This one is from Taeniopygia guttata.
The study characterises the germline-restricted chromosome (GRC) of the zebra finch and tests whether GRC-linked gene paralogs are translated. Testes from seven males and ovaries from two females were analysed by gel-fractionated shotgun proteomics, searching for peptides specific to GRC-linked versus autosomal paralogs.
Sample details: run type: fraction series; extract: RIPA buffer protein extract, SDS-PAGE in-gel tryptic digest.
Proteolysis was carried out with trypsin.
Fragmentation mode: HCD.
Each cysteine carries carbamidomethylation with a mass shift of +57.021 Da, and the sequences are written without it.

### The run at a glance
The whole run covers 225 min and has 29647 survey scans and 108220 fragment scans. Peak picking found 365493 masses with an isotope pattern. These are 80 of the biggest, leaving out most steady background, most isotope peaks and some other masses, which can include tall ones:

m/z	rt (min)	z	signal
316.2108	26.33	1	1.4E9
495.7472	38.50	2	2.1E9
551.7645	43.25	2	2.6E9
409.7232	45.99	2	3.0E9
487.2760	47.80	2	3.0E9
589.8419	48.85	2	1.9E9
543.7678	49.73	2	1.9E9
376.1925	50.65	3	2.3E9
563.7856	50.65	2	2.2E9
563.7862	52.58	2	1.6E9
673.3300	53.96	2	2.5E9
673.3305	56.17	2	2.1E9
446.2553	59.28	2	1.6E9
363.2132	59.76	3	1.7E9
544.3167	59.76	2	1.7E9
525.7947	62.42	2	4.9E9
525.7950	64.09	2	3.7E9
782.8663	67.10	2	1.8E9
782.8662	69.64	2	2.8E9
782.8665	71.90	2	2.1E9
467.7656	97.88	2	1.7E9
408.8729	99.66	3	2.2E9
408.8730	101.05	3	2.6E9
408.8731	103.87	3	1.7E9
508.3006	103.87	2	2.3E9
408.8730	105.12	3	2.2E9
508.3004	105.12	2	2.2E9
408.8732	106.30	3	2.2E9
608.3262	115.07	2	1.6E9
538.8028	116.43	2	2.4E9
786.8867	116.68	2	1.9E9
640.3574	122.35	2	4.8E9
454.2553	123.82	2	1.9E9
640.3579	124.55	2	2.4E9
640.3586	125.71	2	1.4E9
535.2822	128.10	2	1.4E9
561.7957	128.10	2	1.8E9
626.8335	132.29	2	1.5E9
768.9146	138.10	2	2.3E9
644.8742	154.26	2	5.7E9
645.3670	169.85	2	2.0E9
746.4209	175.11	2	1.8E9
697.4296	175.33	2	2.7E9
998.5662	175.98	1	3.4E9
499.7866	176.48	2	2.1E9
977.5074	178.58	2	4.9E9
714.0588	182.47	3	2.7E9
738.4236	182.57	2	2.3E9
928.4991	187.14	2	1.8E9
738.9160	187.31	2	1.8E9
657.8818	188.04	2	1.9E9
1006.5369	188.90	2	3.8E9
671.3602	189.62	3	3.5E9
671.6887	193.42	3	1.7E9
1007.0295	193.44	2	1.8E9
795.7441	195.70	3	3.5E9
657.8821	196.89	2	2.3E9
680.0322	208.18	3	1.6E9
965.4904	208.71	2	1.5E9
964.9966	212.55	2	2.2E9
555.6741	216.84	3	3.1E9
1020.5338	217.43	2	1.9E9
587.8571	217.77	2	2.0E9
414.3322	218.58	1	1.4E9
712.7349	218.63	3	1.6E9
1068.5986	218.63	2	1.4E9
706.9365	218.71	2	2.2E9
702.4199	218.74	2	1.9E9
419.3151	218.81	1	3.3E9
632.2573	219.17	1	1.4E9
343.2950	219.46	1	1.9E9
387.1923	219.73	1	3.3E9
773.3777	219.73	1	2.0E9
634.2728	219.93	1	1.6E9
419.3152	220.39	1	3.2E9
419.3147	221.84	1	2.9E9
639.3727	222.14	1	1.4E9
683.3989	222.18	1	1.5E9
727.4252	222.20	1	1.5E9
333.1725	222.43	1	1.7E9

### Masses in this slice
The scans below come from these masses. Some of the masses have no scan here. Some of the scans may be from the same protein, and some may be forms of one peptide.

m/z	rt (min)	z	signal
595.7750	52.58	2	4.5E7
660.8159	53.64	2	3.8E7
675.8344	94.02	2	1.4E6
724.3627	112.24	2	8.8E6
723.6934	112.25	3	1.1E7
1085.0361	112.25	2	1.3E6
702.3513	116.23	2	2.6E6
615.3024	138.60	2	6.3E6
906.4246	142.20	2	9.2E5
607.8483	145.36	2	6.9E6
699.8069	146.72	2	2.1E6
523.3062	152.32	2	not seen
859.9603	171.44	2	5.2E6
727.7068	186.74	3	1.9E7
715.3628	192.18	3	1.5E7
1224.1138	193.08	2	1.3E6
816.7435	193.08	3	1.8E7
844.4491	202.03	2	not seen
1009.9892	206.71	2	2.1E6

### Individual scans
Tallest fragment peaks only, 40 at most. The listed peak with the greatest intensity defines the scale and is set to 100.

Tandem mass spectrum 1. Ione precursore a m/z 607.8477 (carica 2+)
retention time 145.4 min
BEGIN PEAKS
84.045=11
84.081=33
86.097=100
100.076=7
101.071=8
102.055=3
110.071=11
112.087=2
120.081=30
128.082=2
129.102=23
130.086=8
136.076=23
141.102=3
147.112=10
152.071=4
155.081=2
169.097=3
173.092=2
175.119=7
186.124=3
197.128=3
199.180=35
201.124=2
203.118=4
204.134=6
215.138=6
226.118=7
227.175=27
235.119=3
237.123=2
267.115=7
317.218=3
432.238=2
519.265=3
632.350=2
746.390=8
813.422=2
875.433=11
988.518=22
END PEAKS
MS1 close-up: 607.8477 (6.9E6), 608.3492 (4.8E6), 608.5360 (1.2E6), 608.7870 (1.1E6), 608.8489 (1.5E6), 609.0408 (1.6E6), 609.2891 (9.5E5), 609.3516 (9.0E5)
Assignment: IILENISAWR (0.99)
Explained peaks:
BEGIN PEAKS
84.045=11 = imm(E-H2O)
84.081=33 = ?
86.097=100 = imm(L/I)
100.076=7 = ?
101.071=8 = ?
102.055=3 = imm(E)
110.071=11 = ?
112.087=2 = imm(R-NH3)
120.081=30 = ?
128.082=2 = ?
129.102=23 = ?
130.086=8 = ?
136.076=23 = ?
141.102=3 = ?
147.112=10 = ?
152.071=4 = ?
155.081=2 = ?
169.097=3 = ?
173.092=2 = ?
175.119=7 = y1
186.124=3 = ?
197.128=3 = ?
199.180=35 = a2
201.124=2 = int. IS
203.118=4 = ?
204.134=6 = ?
215.138=6 = ?
226.118=7 = ?
227.175=27 = b2
235.119=3 = ?
237.123=2 = ?
267.115=7 = ?
317.218=3 = ?
432.238=2 = y3
519.265=3 = y4
632.350=2 = y5
746.390=8 = y6
813.422=2 = ?
875.433=11 = y7
988.518=22 = y8
END PEAKS

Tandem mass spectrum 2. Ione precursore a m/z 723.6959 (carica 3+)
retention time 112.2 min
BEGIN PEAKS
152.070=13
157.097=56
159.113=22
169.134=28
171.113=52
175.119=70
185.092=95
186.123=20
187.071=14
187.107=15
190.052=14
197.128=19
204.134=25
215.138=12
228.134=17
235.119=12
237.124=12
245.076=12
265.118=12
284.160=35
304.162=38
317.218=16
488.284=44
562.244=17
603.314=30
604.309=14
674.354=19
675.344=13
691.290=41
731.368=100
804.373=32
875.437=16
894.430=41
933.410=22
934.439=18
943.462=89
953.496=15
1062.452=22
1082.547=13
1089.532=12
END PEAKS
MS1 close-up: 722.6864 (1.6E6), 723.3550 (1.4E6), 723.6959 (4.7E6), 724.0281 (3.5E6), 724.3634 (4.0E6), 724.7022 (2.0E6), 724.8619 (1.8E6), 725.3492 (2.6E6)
Assignment: SPVPTRPATSLEELEEEER (0.99)
Explained peaks:
BEGIN PEAKS
152.070=13 = ?
157.097=56 = a2
159.113=22 = ?
169.134=28 = int. PV-CO
171.113=52 = ?
175.119=70 = y1
185.092=95 = b2
186.123=20 = ?
187.071=14 = ?
187.107=15 = ?
190.052=14 = ?
197.128=19 = int. PV
204.134=25 = ?
215.138=12 = ?
228.134=17 = ?
235.119=12 = ?
237.124=12 = ?
245.076=12 = ?
265.118=12 = ?
284.160=35 = b3
304.162=38 = y2
317.218=16 = ?
488.284=44 = ?
562.244=17 = y4
603.314=30 = ?
604.309=14 = ?
674.354=19 = b13-H2O 2+
675.344=13 = ?
691.290=41 = y5
731.368=100 = ?
804.373=32 = y6
875.437=16 = ?
894.430=41 = ?
933.410=22 = y7
934.439=18 = ?
943.462=89 = y16 2+
953.496=15 = ?
1062.452=22 = y8
1082.547=13 = ?
1089.532=12 = ?
END PEAKS

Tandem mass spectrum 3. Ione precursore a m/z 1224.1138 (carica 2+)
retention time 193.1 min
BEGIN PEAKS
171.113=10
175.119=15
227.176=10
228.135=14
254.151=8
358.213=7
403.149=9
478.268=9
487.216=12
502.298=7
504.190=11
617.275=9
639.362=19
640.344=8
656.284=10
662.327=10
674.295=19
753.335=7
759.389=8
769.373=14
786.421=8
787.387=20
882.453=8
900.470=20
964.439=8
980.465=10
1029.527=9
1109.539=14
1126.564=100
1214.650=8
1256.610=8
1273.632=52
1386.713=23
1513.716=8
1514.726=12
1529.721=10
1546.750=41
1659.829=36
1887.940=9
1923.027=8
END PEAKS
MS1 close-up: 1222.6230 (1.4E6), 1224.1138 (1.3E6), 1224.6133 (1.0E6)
Assignment: GLTSAEDILCLFPENFHQNLK selected as M+1 (0.99)
Explained peaks:
BEGIN PEAKS
171.113=10 = b2
175.119=15 = ?
227.176=10 = int. IL
228.135=14 = int. NL
254.151=8 = b3-H2O
358.213=7 = int. LFP
403.149=9 = int. SAED
478.268=9 = ?
487.216=12 = ?
502.298=7 = y4
504.190=11 = ?
617.275=9 = ?
639.362=19 = y5
640.344=8 = ?
656.284=10 = b7-H2O
662.327=10 = ?
674.295=19 = b7
753.335=7 = int. PENFHQ
759.389=8 = a8
769.373=14 = b8-H2O
786.421=8 = y6
787.387=20 = b8
882.453=8 = b9-H2O
900.470=20 = b9
964.439=8 = b17-NH3 2+
980.465=10 = ?
1029.527=9 = ?
1109.539=14 = y9-NH3
1126.564=100 = y9
1214.650=8 = ?
1256.610=8 = y10-NH3
1273.632=52 = y10
1386.713=23 = y11
1513.716=8 = ?
1514.726=12 = ?
1529.721=10 = y12-NH3
1546.750=41 = b14
1659.829=36 = y13
1887.940=9 = y15
1923.027=8 = ?
END PEAKS

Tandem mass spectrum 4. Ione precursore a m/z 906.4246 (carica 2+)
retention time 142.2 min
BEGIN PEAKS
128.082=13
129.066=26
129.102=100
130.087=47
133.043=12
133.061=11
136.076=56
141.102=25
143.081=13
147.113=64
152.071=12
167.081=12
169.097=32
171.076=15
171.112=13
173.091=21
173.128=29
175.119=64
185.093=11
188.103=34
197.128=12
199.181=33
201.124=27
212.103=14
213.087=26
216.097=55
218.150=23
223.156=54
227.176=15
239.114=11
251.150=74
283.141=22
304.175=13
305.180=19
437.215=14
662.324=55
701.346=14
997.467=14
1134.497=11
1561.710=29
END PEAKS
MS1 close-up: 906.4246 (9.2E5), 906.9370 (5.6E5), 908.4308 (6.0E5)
Assignment: HLADQLGFDYFEASAK (0.90)
Explained peaks:
BEGIN PEAKS
128.082=13 = ?
129.066=26 = ?
129.102=100 = y1-H2O
130.087=47 = y1-NH3
133.043=12 = ?
133.061=11 = ?
136.076=56 = imm(Y)
141.102=25 = ?
143.081=13 = ?
147.113=64 = y1
152.071=12 = ?
167.081=12 = ?
169.097=32 = ?
171.076=15 = ?
171.112=13 = ?
173.091=21 = ?
173.128=29 = ?
175.119=64 = ?
185.093=11 = ?
188.103=34 = ?
197.128=12 = ?
199.181=33 = ?
201.124=27 = y2-NH3
212.103=14 = ?
213.087=26 = ?
216.097=55 = ?
218.150=23 = y2
223.156=54 = a2
227.176=15 = ?
239.114=11 = ?
251.150=74 = b2
283.141=22 = ?
304.175=13 = b3-H2O
305.180=19 = y3
437.215=14 = b4
662.324=55 = ?
701.346=14 = ?
997.467=14 = b9
1134.497=11 = y10
1561.710=29 = y14
END PEAKS

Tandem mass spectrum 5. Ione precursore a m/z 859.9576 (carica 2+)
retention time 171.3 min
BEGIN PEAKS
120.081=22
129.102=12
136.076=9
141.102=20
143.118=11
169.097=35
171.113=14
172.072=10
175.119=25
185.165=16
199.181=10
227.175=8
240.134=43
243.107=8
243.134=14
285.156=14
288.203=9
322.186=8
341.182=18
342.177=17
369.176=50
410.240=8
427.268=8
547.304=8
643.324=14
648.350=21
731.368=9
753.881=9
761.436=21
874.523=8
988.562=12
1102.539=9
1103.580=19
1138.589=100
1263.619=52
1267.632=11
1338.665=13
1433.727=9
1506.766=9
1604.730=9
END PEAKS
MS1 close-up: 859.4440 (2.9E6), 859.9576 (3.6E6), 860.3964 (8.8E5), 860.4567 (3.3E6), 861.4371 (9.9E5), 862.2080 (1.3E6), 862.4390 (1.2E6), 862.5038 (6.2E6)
Assignment: LVPAAEPGTAFTLEFR (0.90)
Explained peaks:
BEGIN PEAKS
120.081=22 = imm(F)
129.102=12 = ?
136.076=9 = ?
141.102=20 = ?
143.118=11 = ?
169.097=35 = ?
171.113=14 = ?
172.072=10 = ?
175.119=25 = y1
185.165=16 = a2
199.181=10 = ?
227.175=8 = ?
240.134=43 = int. PAA
243.107=8 = ?
243.134=14 = ?
285.156=14 = ?
288.203=9 = ?
322.186=8 = y2
341.182=18 = ?
342.177=17 = ?
369.176=50 = int. PAAE
410.240=8 = ?
427.268=8 = ?
547.304=8 = ?
643.324=14 = ?
648.350=21 = ?
731.368=9 = ?
753.881=9 = y14 2+
761.436=21 = ?
874.523=8 = ?
988.562=12 = ?
1102.539=9 = ?
1103.580=19 = ?
1138.589=100 = y10
1263.619=52 = ?
1267.632=11 = y11
1338.665=13 = y12
1433.727=9 = ?
1506.766=9 = y14
1604.730=9 = ?
END PEAKS

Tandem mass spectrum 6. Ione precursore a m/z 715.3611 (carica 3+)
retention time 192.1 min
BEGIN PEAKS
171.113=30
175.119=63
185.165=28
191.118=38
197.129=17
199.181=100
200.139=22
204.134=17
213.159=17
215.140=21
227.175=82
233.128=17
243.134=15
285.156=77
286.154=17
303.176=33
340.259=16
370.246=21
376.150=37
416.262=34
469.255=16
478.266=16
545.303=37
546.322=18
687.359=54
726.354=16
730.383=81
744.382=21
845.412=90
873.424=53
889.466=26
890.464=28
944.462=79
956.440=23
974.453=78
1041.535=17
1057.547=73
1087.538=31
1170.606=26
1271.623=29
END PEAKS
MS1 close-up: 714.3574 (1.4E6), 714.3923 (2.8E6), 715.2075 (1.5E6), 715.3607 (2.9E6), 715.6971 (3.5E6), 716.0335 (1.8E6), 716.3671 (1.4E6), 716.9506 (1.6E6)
Assignment: AFGFAHLEALLEDGQELQR (0.99)
Explained peaks:
BEGIN PEAKS
171.113=30 = ?
175.119=63 = y1
185.165=28 = ?
191.118=38 = a2
197.129=17 = ?
199.181=100 = int. LL-CO
200.139=22 = ?
204.134=17 = ?
213.159=17 = ?
215.140=21 = int. LE-CO
227.175=82 = int. LL
233.128=17 = ?
243.134=15 = int. LE
285.156=77 = ?
286.154=17 = y2-NH3
303.176=33 = y2
340.259=16 = ?
370.246=21 = ?
376.150=37 = ?
416.262=34 = y3
469.255=16 = int. FAHL
478.266=16 = ?
545.303=37 = y4
546.322=18 = ?
687.359=54 = ?
726.354=16 = ?
730.383=81 = y6
744.382=21 = b7
845.412=90 = y7
873.424=53 = b8
889.466=26 = ?
890.464=28 = ?
944.462=79 = b9
956.440=23 = y8-H2O
974.453=78 = y8
1041.535=17 = ?
1057.547=73 = b10
1087.538=31 = y9
1170.606=26 = ?
1271.623=29 = ?
END PEAKS

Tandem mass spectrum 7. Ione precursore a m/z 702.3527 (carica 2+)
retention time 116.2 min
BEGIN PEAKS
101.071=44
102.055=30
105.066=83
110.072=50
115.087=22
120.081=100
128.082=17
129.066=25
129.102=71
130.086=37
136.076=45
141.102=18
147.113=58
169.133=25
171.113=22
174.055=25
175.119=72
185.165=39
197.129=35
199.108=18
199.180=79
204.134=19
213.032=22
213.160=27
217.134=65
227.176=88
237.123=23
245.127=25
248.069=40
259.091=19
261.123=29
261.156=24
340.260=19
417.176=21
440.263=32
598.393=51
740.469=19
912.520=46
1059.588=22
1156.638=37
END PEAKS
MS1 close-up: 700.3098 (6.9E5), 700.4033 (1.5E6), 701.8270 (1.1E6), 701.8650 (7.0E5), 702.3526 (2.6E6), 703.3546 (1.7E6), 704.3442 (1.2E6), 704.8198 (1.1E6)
Assignment: SCPFGDAAPLQLK (0.99)
Explained peaks:
BEGIN PEAKS
101.071=44 = imm(Q)
102.055=30 = ?
105.066=83 = ?
110.072=50 = ?
115.087=22 = ?
120.081=100 = imm(F)
128.082=17 = ?
129.066=25 = ?
129.102=71 = y1-H2O
130.086=37 = y1-NH3
136.076=45 = ?
141.102=18 = ?
147.113=58 = y1
169.133=25 = ?
171.113=22 = ?
174.055=25 = ?
175.119=72 = ?
185.165=39 = ?
197.129=35 = ?
199.108=18 = ?
199.180=79 = ?
204.134=19 = ?
213.032=22 = ?
213.160=27 = ?
217.134=65 = ?
227.176=88 = ?
237.123=23 = ?
245.127=25 = ?
248.069=40 = b2
259.091=19 = ?
261.123=29 = ?
261.156=24 = ?
340.260=19 = ?
417.176=21 = int. PFGD
440.263=32 = ?
598.393=51 = y5
740.469=19 = y7
912.520=46 = y9
1059.588=22 = y10
1156.638=37 = y11
END PEAKS

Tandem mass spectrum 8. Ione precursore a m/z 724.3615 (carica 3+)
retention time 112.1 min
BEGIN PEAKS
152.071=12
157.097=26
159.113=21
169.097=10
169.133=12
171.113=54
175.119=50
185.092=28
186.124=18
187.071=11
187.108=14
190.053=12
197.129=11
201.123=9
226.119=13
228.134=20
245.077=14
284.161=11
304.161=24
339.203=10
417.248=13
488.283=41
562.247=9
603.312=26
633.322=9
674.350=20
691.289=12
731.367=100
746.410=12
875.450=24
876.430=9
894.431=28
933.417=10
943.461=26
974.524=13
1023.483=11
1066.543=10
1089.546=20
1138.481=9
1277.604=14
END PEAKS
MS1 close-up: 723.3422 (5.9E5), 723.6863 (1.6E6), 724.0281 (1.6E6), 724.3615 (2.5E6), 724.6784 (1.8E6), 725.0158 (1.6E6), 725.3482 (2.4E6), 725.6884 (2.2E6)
Assignment: SPVPTRPATSLEELEEEER selected as M+2 (0.90)
Explained peaks:
BEGIN PEAKS
152.071=12 = ?
157.097=26 = a2
159.113=21 = ?
169.097=10 = ?
169.133=12 = ?
171.113=54 = ?
175.119=50 = y1
185.092=28 = b2
186.124=18 = ?
187.071=11 = ?
187.108=14 = ?
190.053=12 = ?
197.129=11 = ?
201.123=9 = ?
226.119=13 = ?
228.134=20 = ?
245.077=14 = ?
284.161=11 = b3
304.161=24 = y2
339.203=10 = ?
417.248=13 = ?
488.283=41 = ?
562.247=9 = y4
603.312=26 = ?
633.322=9 = ?
674.350=20 = b13-H2O 2+
691.289=12 = y5
731.367=100 = ?
746.410=12 = ?
875.450=24 = ?
876.430=9 = ?
894.431=28 = ?
933.417=10 = y7
943.461=26 = y16 2+
974.524=13 = ?
1023.483=11 = ?
1066.543=10 = ?
1089.546=20 = ?
1138.481=9 = ?
1277.604=14 = ?
END PEAKS

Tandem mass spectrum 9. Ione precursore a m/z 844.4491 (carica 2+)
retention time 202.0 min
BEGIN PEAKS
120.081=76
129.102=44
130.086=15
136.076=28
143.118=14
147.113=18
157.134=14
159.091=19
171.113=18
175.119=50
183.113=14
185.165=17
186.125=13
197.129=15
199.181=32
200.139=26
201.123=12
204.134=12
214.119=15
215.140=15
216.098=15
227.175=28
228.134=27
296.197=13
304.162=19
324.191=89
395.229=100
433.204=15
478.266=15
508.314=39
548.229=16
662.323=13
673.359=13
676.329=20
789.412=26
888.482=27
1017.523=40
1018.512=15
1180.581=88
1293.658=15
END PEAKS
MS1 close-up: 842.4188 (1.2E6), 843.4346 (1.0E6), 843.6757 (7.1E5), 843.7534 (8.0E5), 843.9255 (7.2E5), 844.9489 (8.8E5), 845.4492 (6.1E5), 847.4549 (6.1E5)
Assignment: [Gln->pyro-Glu]-QLVAIYEVLKDEER (0.99)
Explained peaks:
BEGIN PEAKS
120.081=76 = ?
129.102=44 = ?
130.086=15 = ?
136.076=28 = imm(Y)
143.118=14 = int. VA-CO
147.113=18 = ?
157.134=14 = ?
159.091=19 = ?
171.113=18 = int. VA
175.119=50 = y1
183.113=14 = ?
185.165=17 = ?
186.125=13 = ?
197.129=15 = a2
199.181=32 = ?
200.139=26 = ?
201.123=12 = ?
204.134=12 = ?
214.119=15 = ?
215.140=15 = ?
216.098=15 = ?
227.175=28 = ?
228.134=27 = ?
296.197=13 = a3
304.162=19 = y2
324.191=89 = b3
395.229=100 = b4
433.204=15 = y3
478.266=15 = ?
508.314=39 = b5
548.229=16 = y4
662.323=13 = ?
673.359=13 = ?
676.329=20 = y5
789.412=26 = y6
888.482=27 = y7
1017.523=40 = y8
1018.512=15 = ?
1180.581=88 = y9
1293.658=15 = y10
END PEAKS

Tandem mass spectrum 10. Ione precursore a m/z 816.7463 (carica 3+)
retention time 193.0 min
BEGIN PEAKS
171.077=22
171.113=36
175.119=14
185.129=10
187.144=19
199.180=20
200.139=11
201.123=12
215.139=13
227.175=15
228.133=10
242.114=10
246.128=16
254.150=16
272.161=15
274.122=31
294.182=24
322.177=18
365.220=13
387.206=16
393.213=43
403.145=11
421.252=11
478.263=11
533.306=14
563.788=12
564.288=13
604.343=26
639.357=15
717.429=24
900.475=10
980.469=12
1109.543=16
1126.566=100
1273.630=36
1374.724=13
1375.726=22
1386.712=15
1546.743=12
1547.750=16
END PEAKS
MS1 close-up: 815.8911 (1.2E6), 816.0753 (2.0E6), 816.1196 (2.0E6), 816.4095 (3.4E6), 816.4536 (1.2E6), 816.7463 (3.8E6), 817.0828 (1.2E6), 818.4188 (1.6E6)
Assignment: GLTSAEDILCLFPENFHQNLK selected as M+2 (0.90)
Explained peaks:
BEGIN PEAKS
171.077=22 = ?
171.113=36 = b2
175.119=14 = ?
185.129=10 = ?
187.144=19 = ?
199.180=20 = ?
200.139=11 = ?
201.123=12 = ?
215.139=13 = ?
227.175=15 = ?
228.133=10 = ?
242.114=10 = ?
246.128=16 = ?
254.150=16 = b3-H2O
272.161=15 = b3
274.122=31 = ?
294.182=24 = ?
322.177=18 = ?
365.220=13 = ?
387.206=16 = int. ILC
393.213=43 = ?
403.145=11 = int. SAED
421.252=11 = ?
478.263=11 = ?
533.306=14 = ?
563.788=12 = y9 2+
564.288=13 = y9 2+ isotope
604.343=26 = ?
639.357=15 = y5
717.429=24 = ?
900.475=10 = b9
980.469=12 = ?
1109.543=16 = y9-NH3
1126.566=100 = y9
1273.630=36 = y10
1374.724=13 = ?
1375.726=22 = ?
1386.712=15 = y11
1546.743=12 = b14
1547.750=16 = b14 isotope
END PEAKS

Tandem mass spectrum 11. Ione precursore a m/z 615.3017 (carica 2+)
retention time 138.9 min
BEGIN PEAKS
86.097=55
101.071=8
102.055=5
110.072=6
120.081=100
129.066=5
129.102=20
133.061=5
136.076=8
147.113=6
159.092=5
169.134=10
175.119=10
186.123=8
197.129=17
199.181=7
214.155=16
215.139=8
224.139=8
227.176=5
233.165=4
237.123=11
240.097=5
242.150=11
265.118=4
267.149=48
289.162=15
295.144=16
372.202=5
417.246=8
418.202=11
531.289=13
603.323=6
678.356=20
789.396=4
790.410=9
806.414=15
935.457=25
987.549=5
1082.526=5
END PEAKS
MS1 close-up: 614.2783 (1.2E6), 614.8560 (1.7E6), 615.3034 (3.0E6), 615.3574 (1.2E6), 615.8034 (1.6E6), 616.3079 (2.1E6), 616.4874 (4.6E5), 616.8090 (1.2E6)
Assignment: FFEQFLEGGR (0.99)
Explained peaks:
BEGIN PEAKS
86.097=55 = imm(L/I)
101.071=8 = imm(Q)
102.055=5 = imm(E)
110.072=6 = ?
120.081=100 = imm(F)
129.066=5 = ?
129.102=20 = ?
133.061=5 = ?
136.076=8 = ?
147.113=6 = ?
159.092=5 = ?
169.134=10 = ?
175.119=10 = y1
186.123=8 = ?
197.129=17 = ?
199.181=7 = ?
214.155=16 = ?
215.139=8 = ?
224.139=8 = ?
227.176=5 = ?
233.165=4 = ?
237.123=11 = ?
240.097=5 = ?
242.150=11 = ?
265.118=4 = ?
267.149=48 = a2
289.162=15 = y3
295.144=16 = b2
372.202=5 = ?
417.246=8 = ?
418.202=11 = y4
531.289=13 = y5
603.323=6 = ?
678.356=20 = y6
789.396=4 = ?
790.410=9 = ?
806.414=15 = y7
935.457=25 = y8
987.549=5 = ?
1082.526=5 = y9
END PEAKS

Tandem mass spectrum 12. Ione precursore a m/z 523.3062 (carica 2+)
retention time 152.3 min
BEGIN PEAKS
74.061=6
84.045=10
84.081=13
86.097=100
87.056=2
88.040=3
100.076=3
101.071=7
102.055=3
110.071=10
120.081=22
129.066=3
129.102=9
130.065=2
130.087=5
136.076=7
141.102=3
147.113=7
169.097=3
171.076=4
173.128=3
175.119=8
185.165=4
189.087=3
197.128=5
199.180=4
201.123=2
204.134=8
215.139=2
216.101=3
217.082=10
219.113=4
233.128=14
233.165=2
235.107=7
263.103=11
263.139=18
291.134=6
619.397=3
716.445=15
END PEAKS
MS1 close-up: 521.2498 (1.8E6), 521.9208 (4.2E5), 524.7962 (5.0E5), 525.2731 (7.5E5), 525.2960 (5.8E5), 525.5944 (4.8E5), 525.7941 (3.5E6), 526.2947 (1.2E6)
Assignment: TDLPALFIR (0.99)
Explained peaks:
BEGIN PEAKS
74.061=6 = a1
84.045=10 = ?
84.081=13 = ?
86.097=100 = imm(L/I)
87.056=2 = ?
88.040=3 = imm(D)
100.076=3 = ?
101.071=7 = ?
102.055=3 = ?
110.071=10 = ?
120.081=22 = imm(F)
129.066=3 = ?
129.102=9 = ?
130.065=2 = ?
130.087=5 = ?
136.076=7 = ?
141.102=3 = int. PA-CO
147.113=7 = ?
169.097=3 = int. PA
171.076=4 = ?
173.128=3 = ?
175.119=8 = y1
185.165=4 = ?
189.087=3 = a2
197.128=5 = ?
199.180=4 = ?
201.123=2 = ?
204.134=8 = ?
215.139=2 = ?
216.101=3 = ?
217.082=10 = b2
219.113=4 = ?
233.128=14 = ?
233.165=2 = ?
235.107=7 = ?
263.103=11 = ?
263.139=18 = ?
291.134=6 = ?
619.397=3 = y5
716.445=15 = y6
END PEAKS

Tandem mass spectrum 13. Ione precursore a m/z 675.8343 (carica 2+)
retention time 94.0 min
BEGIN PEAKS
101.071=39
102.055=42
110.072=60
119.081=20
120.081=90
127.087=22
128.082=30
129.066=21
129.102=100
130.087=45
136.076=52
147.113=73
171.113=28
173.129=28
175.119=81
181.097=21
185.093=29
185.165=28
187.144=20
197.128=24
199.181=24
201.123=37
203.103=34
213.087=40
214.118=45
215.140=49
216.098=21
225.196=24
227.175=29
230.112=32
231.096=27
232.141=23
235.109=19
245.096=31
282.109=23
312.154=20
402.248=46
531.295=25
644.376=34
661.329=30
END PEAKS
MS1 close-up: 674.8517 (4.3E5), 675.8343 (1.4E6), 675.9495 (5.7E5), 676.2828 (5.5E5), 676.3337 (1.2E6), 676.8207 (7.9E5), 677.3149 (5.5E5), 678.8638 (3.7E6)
Assignment: ETLDTM[Oxidation]LEGLGR (0.99)
Explained peaks:
BEGIN PEAKS
101.071=39 = ?
102.055=42 = a1
110.072=60 = ?
119.081=20 = ?
120.081=90 = ?
127.087=22 = ?
128.082=30 = ?
129.066=21 = ?
129.102=100 = ?
130.087=45 = ?
136.076=52 = ?
147.113=73 = ?
171.113=28 = ?
173.129=28 = ?
175.119=81 = y1
181.097=21 = ?
185.093=29 = ?
185.165=28 = ?
187.144=20 = ?
197.128=24 = ?
199.181=24 = ?
201.123=37 = ?
203.103=34 = a2
213.087=40 = b2-H2O
214.118=45 = ?
215.140=49 = ?
216.098=21 = ?
225.196=24 = ?
227.175=29 = ?
230.112=32 = ?
231.096=27 = b2
232.141=23 = y2
235.109=19 = ?
245.096=31 = ?
282.109=23 = ?
312.154=20 = ?
402.248=46 = y4
531.295=25 = y5
644.376=34 = y6
661.329=30 = ?
END PEAKS

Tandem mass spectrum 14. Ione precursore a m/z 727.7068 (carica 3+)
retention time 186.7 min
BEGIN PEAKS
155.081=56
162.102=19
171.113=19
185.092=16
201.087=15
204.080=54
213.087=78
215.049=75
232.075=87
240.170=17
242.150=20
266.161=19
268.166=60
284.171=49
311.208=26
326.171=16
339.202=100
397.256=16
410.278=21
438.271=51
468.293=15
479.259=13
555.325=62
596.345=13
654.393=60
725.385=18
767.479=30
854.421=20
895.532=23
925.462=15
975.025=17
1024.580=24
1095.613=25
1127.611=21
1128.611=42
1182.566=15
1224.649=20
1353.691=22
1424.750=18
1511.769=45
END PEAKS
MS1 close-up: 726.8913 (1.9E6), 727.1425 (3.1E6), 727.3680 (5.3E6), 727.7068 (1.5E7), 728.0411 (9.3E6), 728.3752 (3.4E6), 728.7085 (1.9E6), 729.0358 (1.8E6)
Assignment: ACPGLAVSAEEAEQLVSALHK selected as M+1 (0.99)
Explained peaks:
BEGIN PEAKS
155.081=56 = int. PG
162.102=19 = ?
171.113=19 = int. GL
185.092=16 = ?
201.087=15 = int. AE
204.080=54 = a2
213.087=78 = ?
215.049=75 = ?
232.075=87 = b2
240.170=17 = ?
242.150=20 = int. QL
266.161=19 = y2-H2O
268.166=60 = int. PGL
284.171=49 = y2
311.208=26 = ?
326.171=16 = ?
339.202=100 = int. PGLA
397.256=16 = y3
410.278=21 = ?
438.271=51 = int. PGLAV
468.293=15 = y4
479.259=13 = ?
555.325=62 = y5
596.345=13 = ?
654.393=60 = y6
725.385=18 = ?
767.479=30 = y7
854.421=20 = ?
895.532=23 = y8
925.462=15 = ?
975.025=17 = y19 2+
1024.580=24 = y9
1095.613=25 = y10
1127.611=21 = ?
1128.611=42 = ?
1182.566=15 = ?
1224.649=20 = y11
1353.691=22 = y12
1424.750=18 = y13
1511.769=45 = y14
END PEAKS

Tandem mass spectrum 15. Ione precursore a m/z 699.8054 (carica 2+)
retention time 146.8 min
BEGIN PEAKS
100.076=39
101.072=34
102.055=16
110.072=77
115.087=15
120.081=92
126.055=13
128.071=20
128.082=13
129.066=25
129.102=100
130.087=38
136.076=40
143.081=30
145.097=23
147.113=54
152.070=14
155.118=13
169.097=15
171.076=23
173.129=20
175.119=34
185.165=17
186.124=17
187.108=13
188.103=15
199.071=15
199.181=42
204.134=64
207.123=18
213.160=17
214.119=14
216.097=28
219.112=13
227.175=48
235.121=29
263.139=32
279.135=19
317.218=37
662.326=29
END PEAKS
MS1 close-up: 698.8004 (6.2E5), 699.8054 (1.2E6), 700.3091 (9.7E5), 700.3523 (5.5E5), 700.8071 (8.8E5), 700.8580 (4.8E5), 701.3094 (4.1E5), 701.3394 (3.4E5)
Assignment: unknown

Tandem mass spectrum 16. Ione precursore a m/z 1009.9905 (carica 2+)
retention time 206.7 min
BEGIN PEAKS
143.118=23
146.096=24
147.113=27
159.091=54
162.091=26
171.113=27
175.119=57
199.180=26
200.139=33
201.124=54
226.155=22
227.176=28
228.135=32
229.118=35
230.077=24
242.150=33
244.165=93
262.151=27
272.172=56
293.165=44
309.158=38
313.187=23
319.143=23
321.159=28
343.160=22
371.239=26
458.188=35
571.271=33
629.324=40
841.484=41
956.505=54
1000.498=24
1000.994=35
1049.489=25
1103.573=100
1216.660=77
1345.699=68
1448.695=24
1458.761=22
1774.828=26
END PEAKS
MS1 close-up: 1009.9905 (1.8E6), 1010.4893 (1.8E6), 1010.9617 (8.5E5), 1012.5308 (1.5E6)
Assignment: WDSGDLELFDLVEEVPR (0.99)
Explained peaks:
BEGIN PEAKS
143.118=23 = ?
146.096=24 = ?
147.113=27 = ?
159.091=54 = imm(W)
162.091=26 = ?
171.113=27 = ?
175.119=57 = y1
199.180=26 = ?
200.139=33 = ?
201.124=54 = int. DL-CO
226.155=22 = ?
227.176=28 = ?
228.135=32 = ?
229.118=35 = int. DL
230.077=24 = ?
242.150=33 = ?
244.165=93 = ?
262.151=27 = ?
272.172=56 = y2
293.165=44 = ?
309.158=38 = ?
313.187=23 = ?
319.143=23 = ?
321.159=28 = ?
343.160=22 = ?
371.239=26 = y3
458.188=35 = ?
571.271=33 = ?
629.324=40 = y5
841.484=41 = y7
956.505=54 = y8
1000.498=24 = ?
1000.994=35 = precursor-H2O 2+
1049.489=25 = ?
1103.573=100 = y9
1216.660=77 = y10
1345.699=68 = y11
1448.695=24 = ?
1458.761=22 = ?
1774.828=26 = ?
END PEAKS

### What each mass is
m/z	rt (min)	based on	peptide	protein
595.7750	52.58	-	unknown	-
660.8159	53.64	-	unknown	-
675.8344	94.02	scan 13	ETLDTM[Oxidation]LEGLGR	COMMD9
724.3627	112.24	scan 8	SPVPTRPATSLEELEEEER selected as M+2	PSEN2
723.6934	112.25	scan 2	SPVPTRPATSLEELEEEER	PSEN2
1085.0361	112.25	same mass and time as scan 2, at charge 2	SPVPTRPATSLEELEEEER	PSEN2
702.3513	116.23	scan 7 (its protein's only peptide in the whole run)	SCPFGDAAPLQLK	SIVA1 (rests on one peptide)
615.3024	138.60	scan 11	FFEQFLEGGR	OTUB1
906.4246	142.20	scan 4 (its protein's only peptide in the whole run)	HLADQLGFDYFEASAK	RAB3B (rests on one peptide)
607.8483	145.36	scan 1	IILENISAWR	COMMD9
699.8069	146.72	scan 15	unknown	-
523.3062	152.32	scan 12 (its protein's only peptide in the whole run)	TDLPALFIR	MST1 (rests on one peptide)
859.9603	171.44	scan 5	LVPAAEPGTAFTLEFR	FSCN1
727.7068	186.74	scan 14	ACPGLAVSAEEAEQLVSALHK selected as M+1	COMMD9
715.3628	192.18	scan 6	AFGFAHLEALLEDGQELQR	OTUB1
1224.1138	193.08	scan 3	GLTSAEDILCLFPENFHQNLK selected as M+1	COMMD9
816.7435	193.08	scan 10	GLTSAEDILCLFPENFHQNLK selected as M+2	COMMD9
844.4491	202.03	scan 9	[Gln->pyro-Glu]-QLVAIYEVLKDEER	DNAJC1
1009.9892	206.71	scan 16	WDSGDLELFDLVEEVPR	DNAJC1

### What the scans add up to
- Scans 1, 3, 10, 13 and 14: 4 peptides of COMM domain containing 9 (COMMD9, A0A674GL71). These scans cover residues 46-66, 75-95, 101-110 and 176-187 of its 198 residues.
- Scans 6 and 11: 2 peptides of Ubiquitin thioesterase (OTUB1, A0A674G8A0). These scans cover residues 96-114 and 190-199 of its 272 residues.
- Scans 9 and 16: 2 peptides of DnaJ homolog subfamily C member 1 (DNAJC1, H0YSI7). These scans cover residues 29-45 and 89-102 of its 544 residues.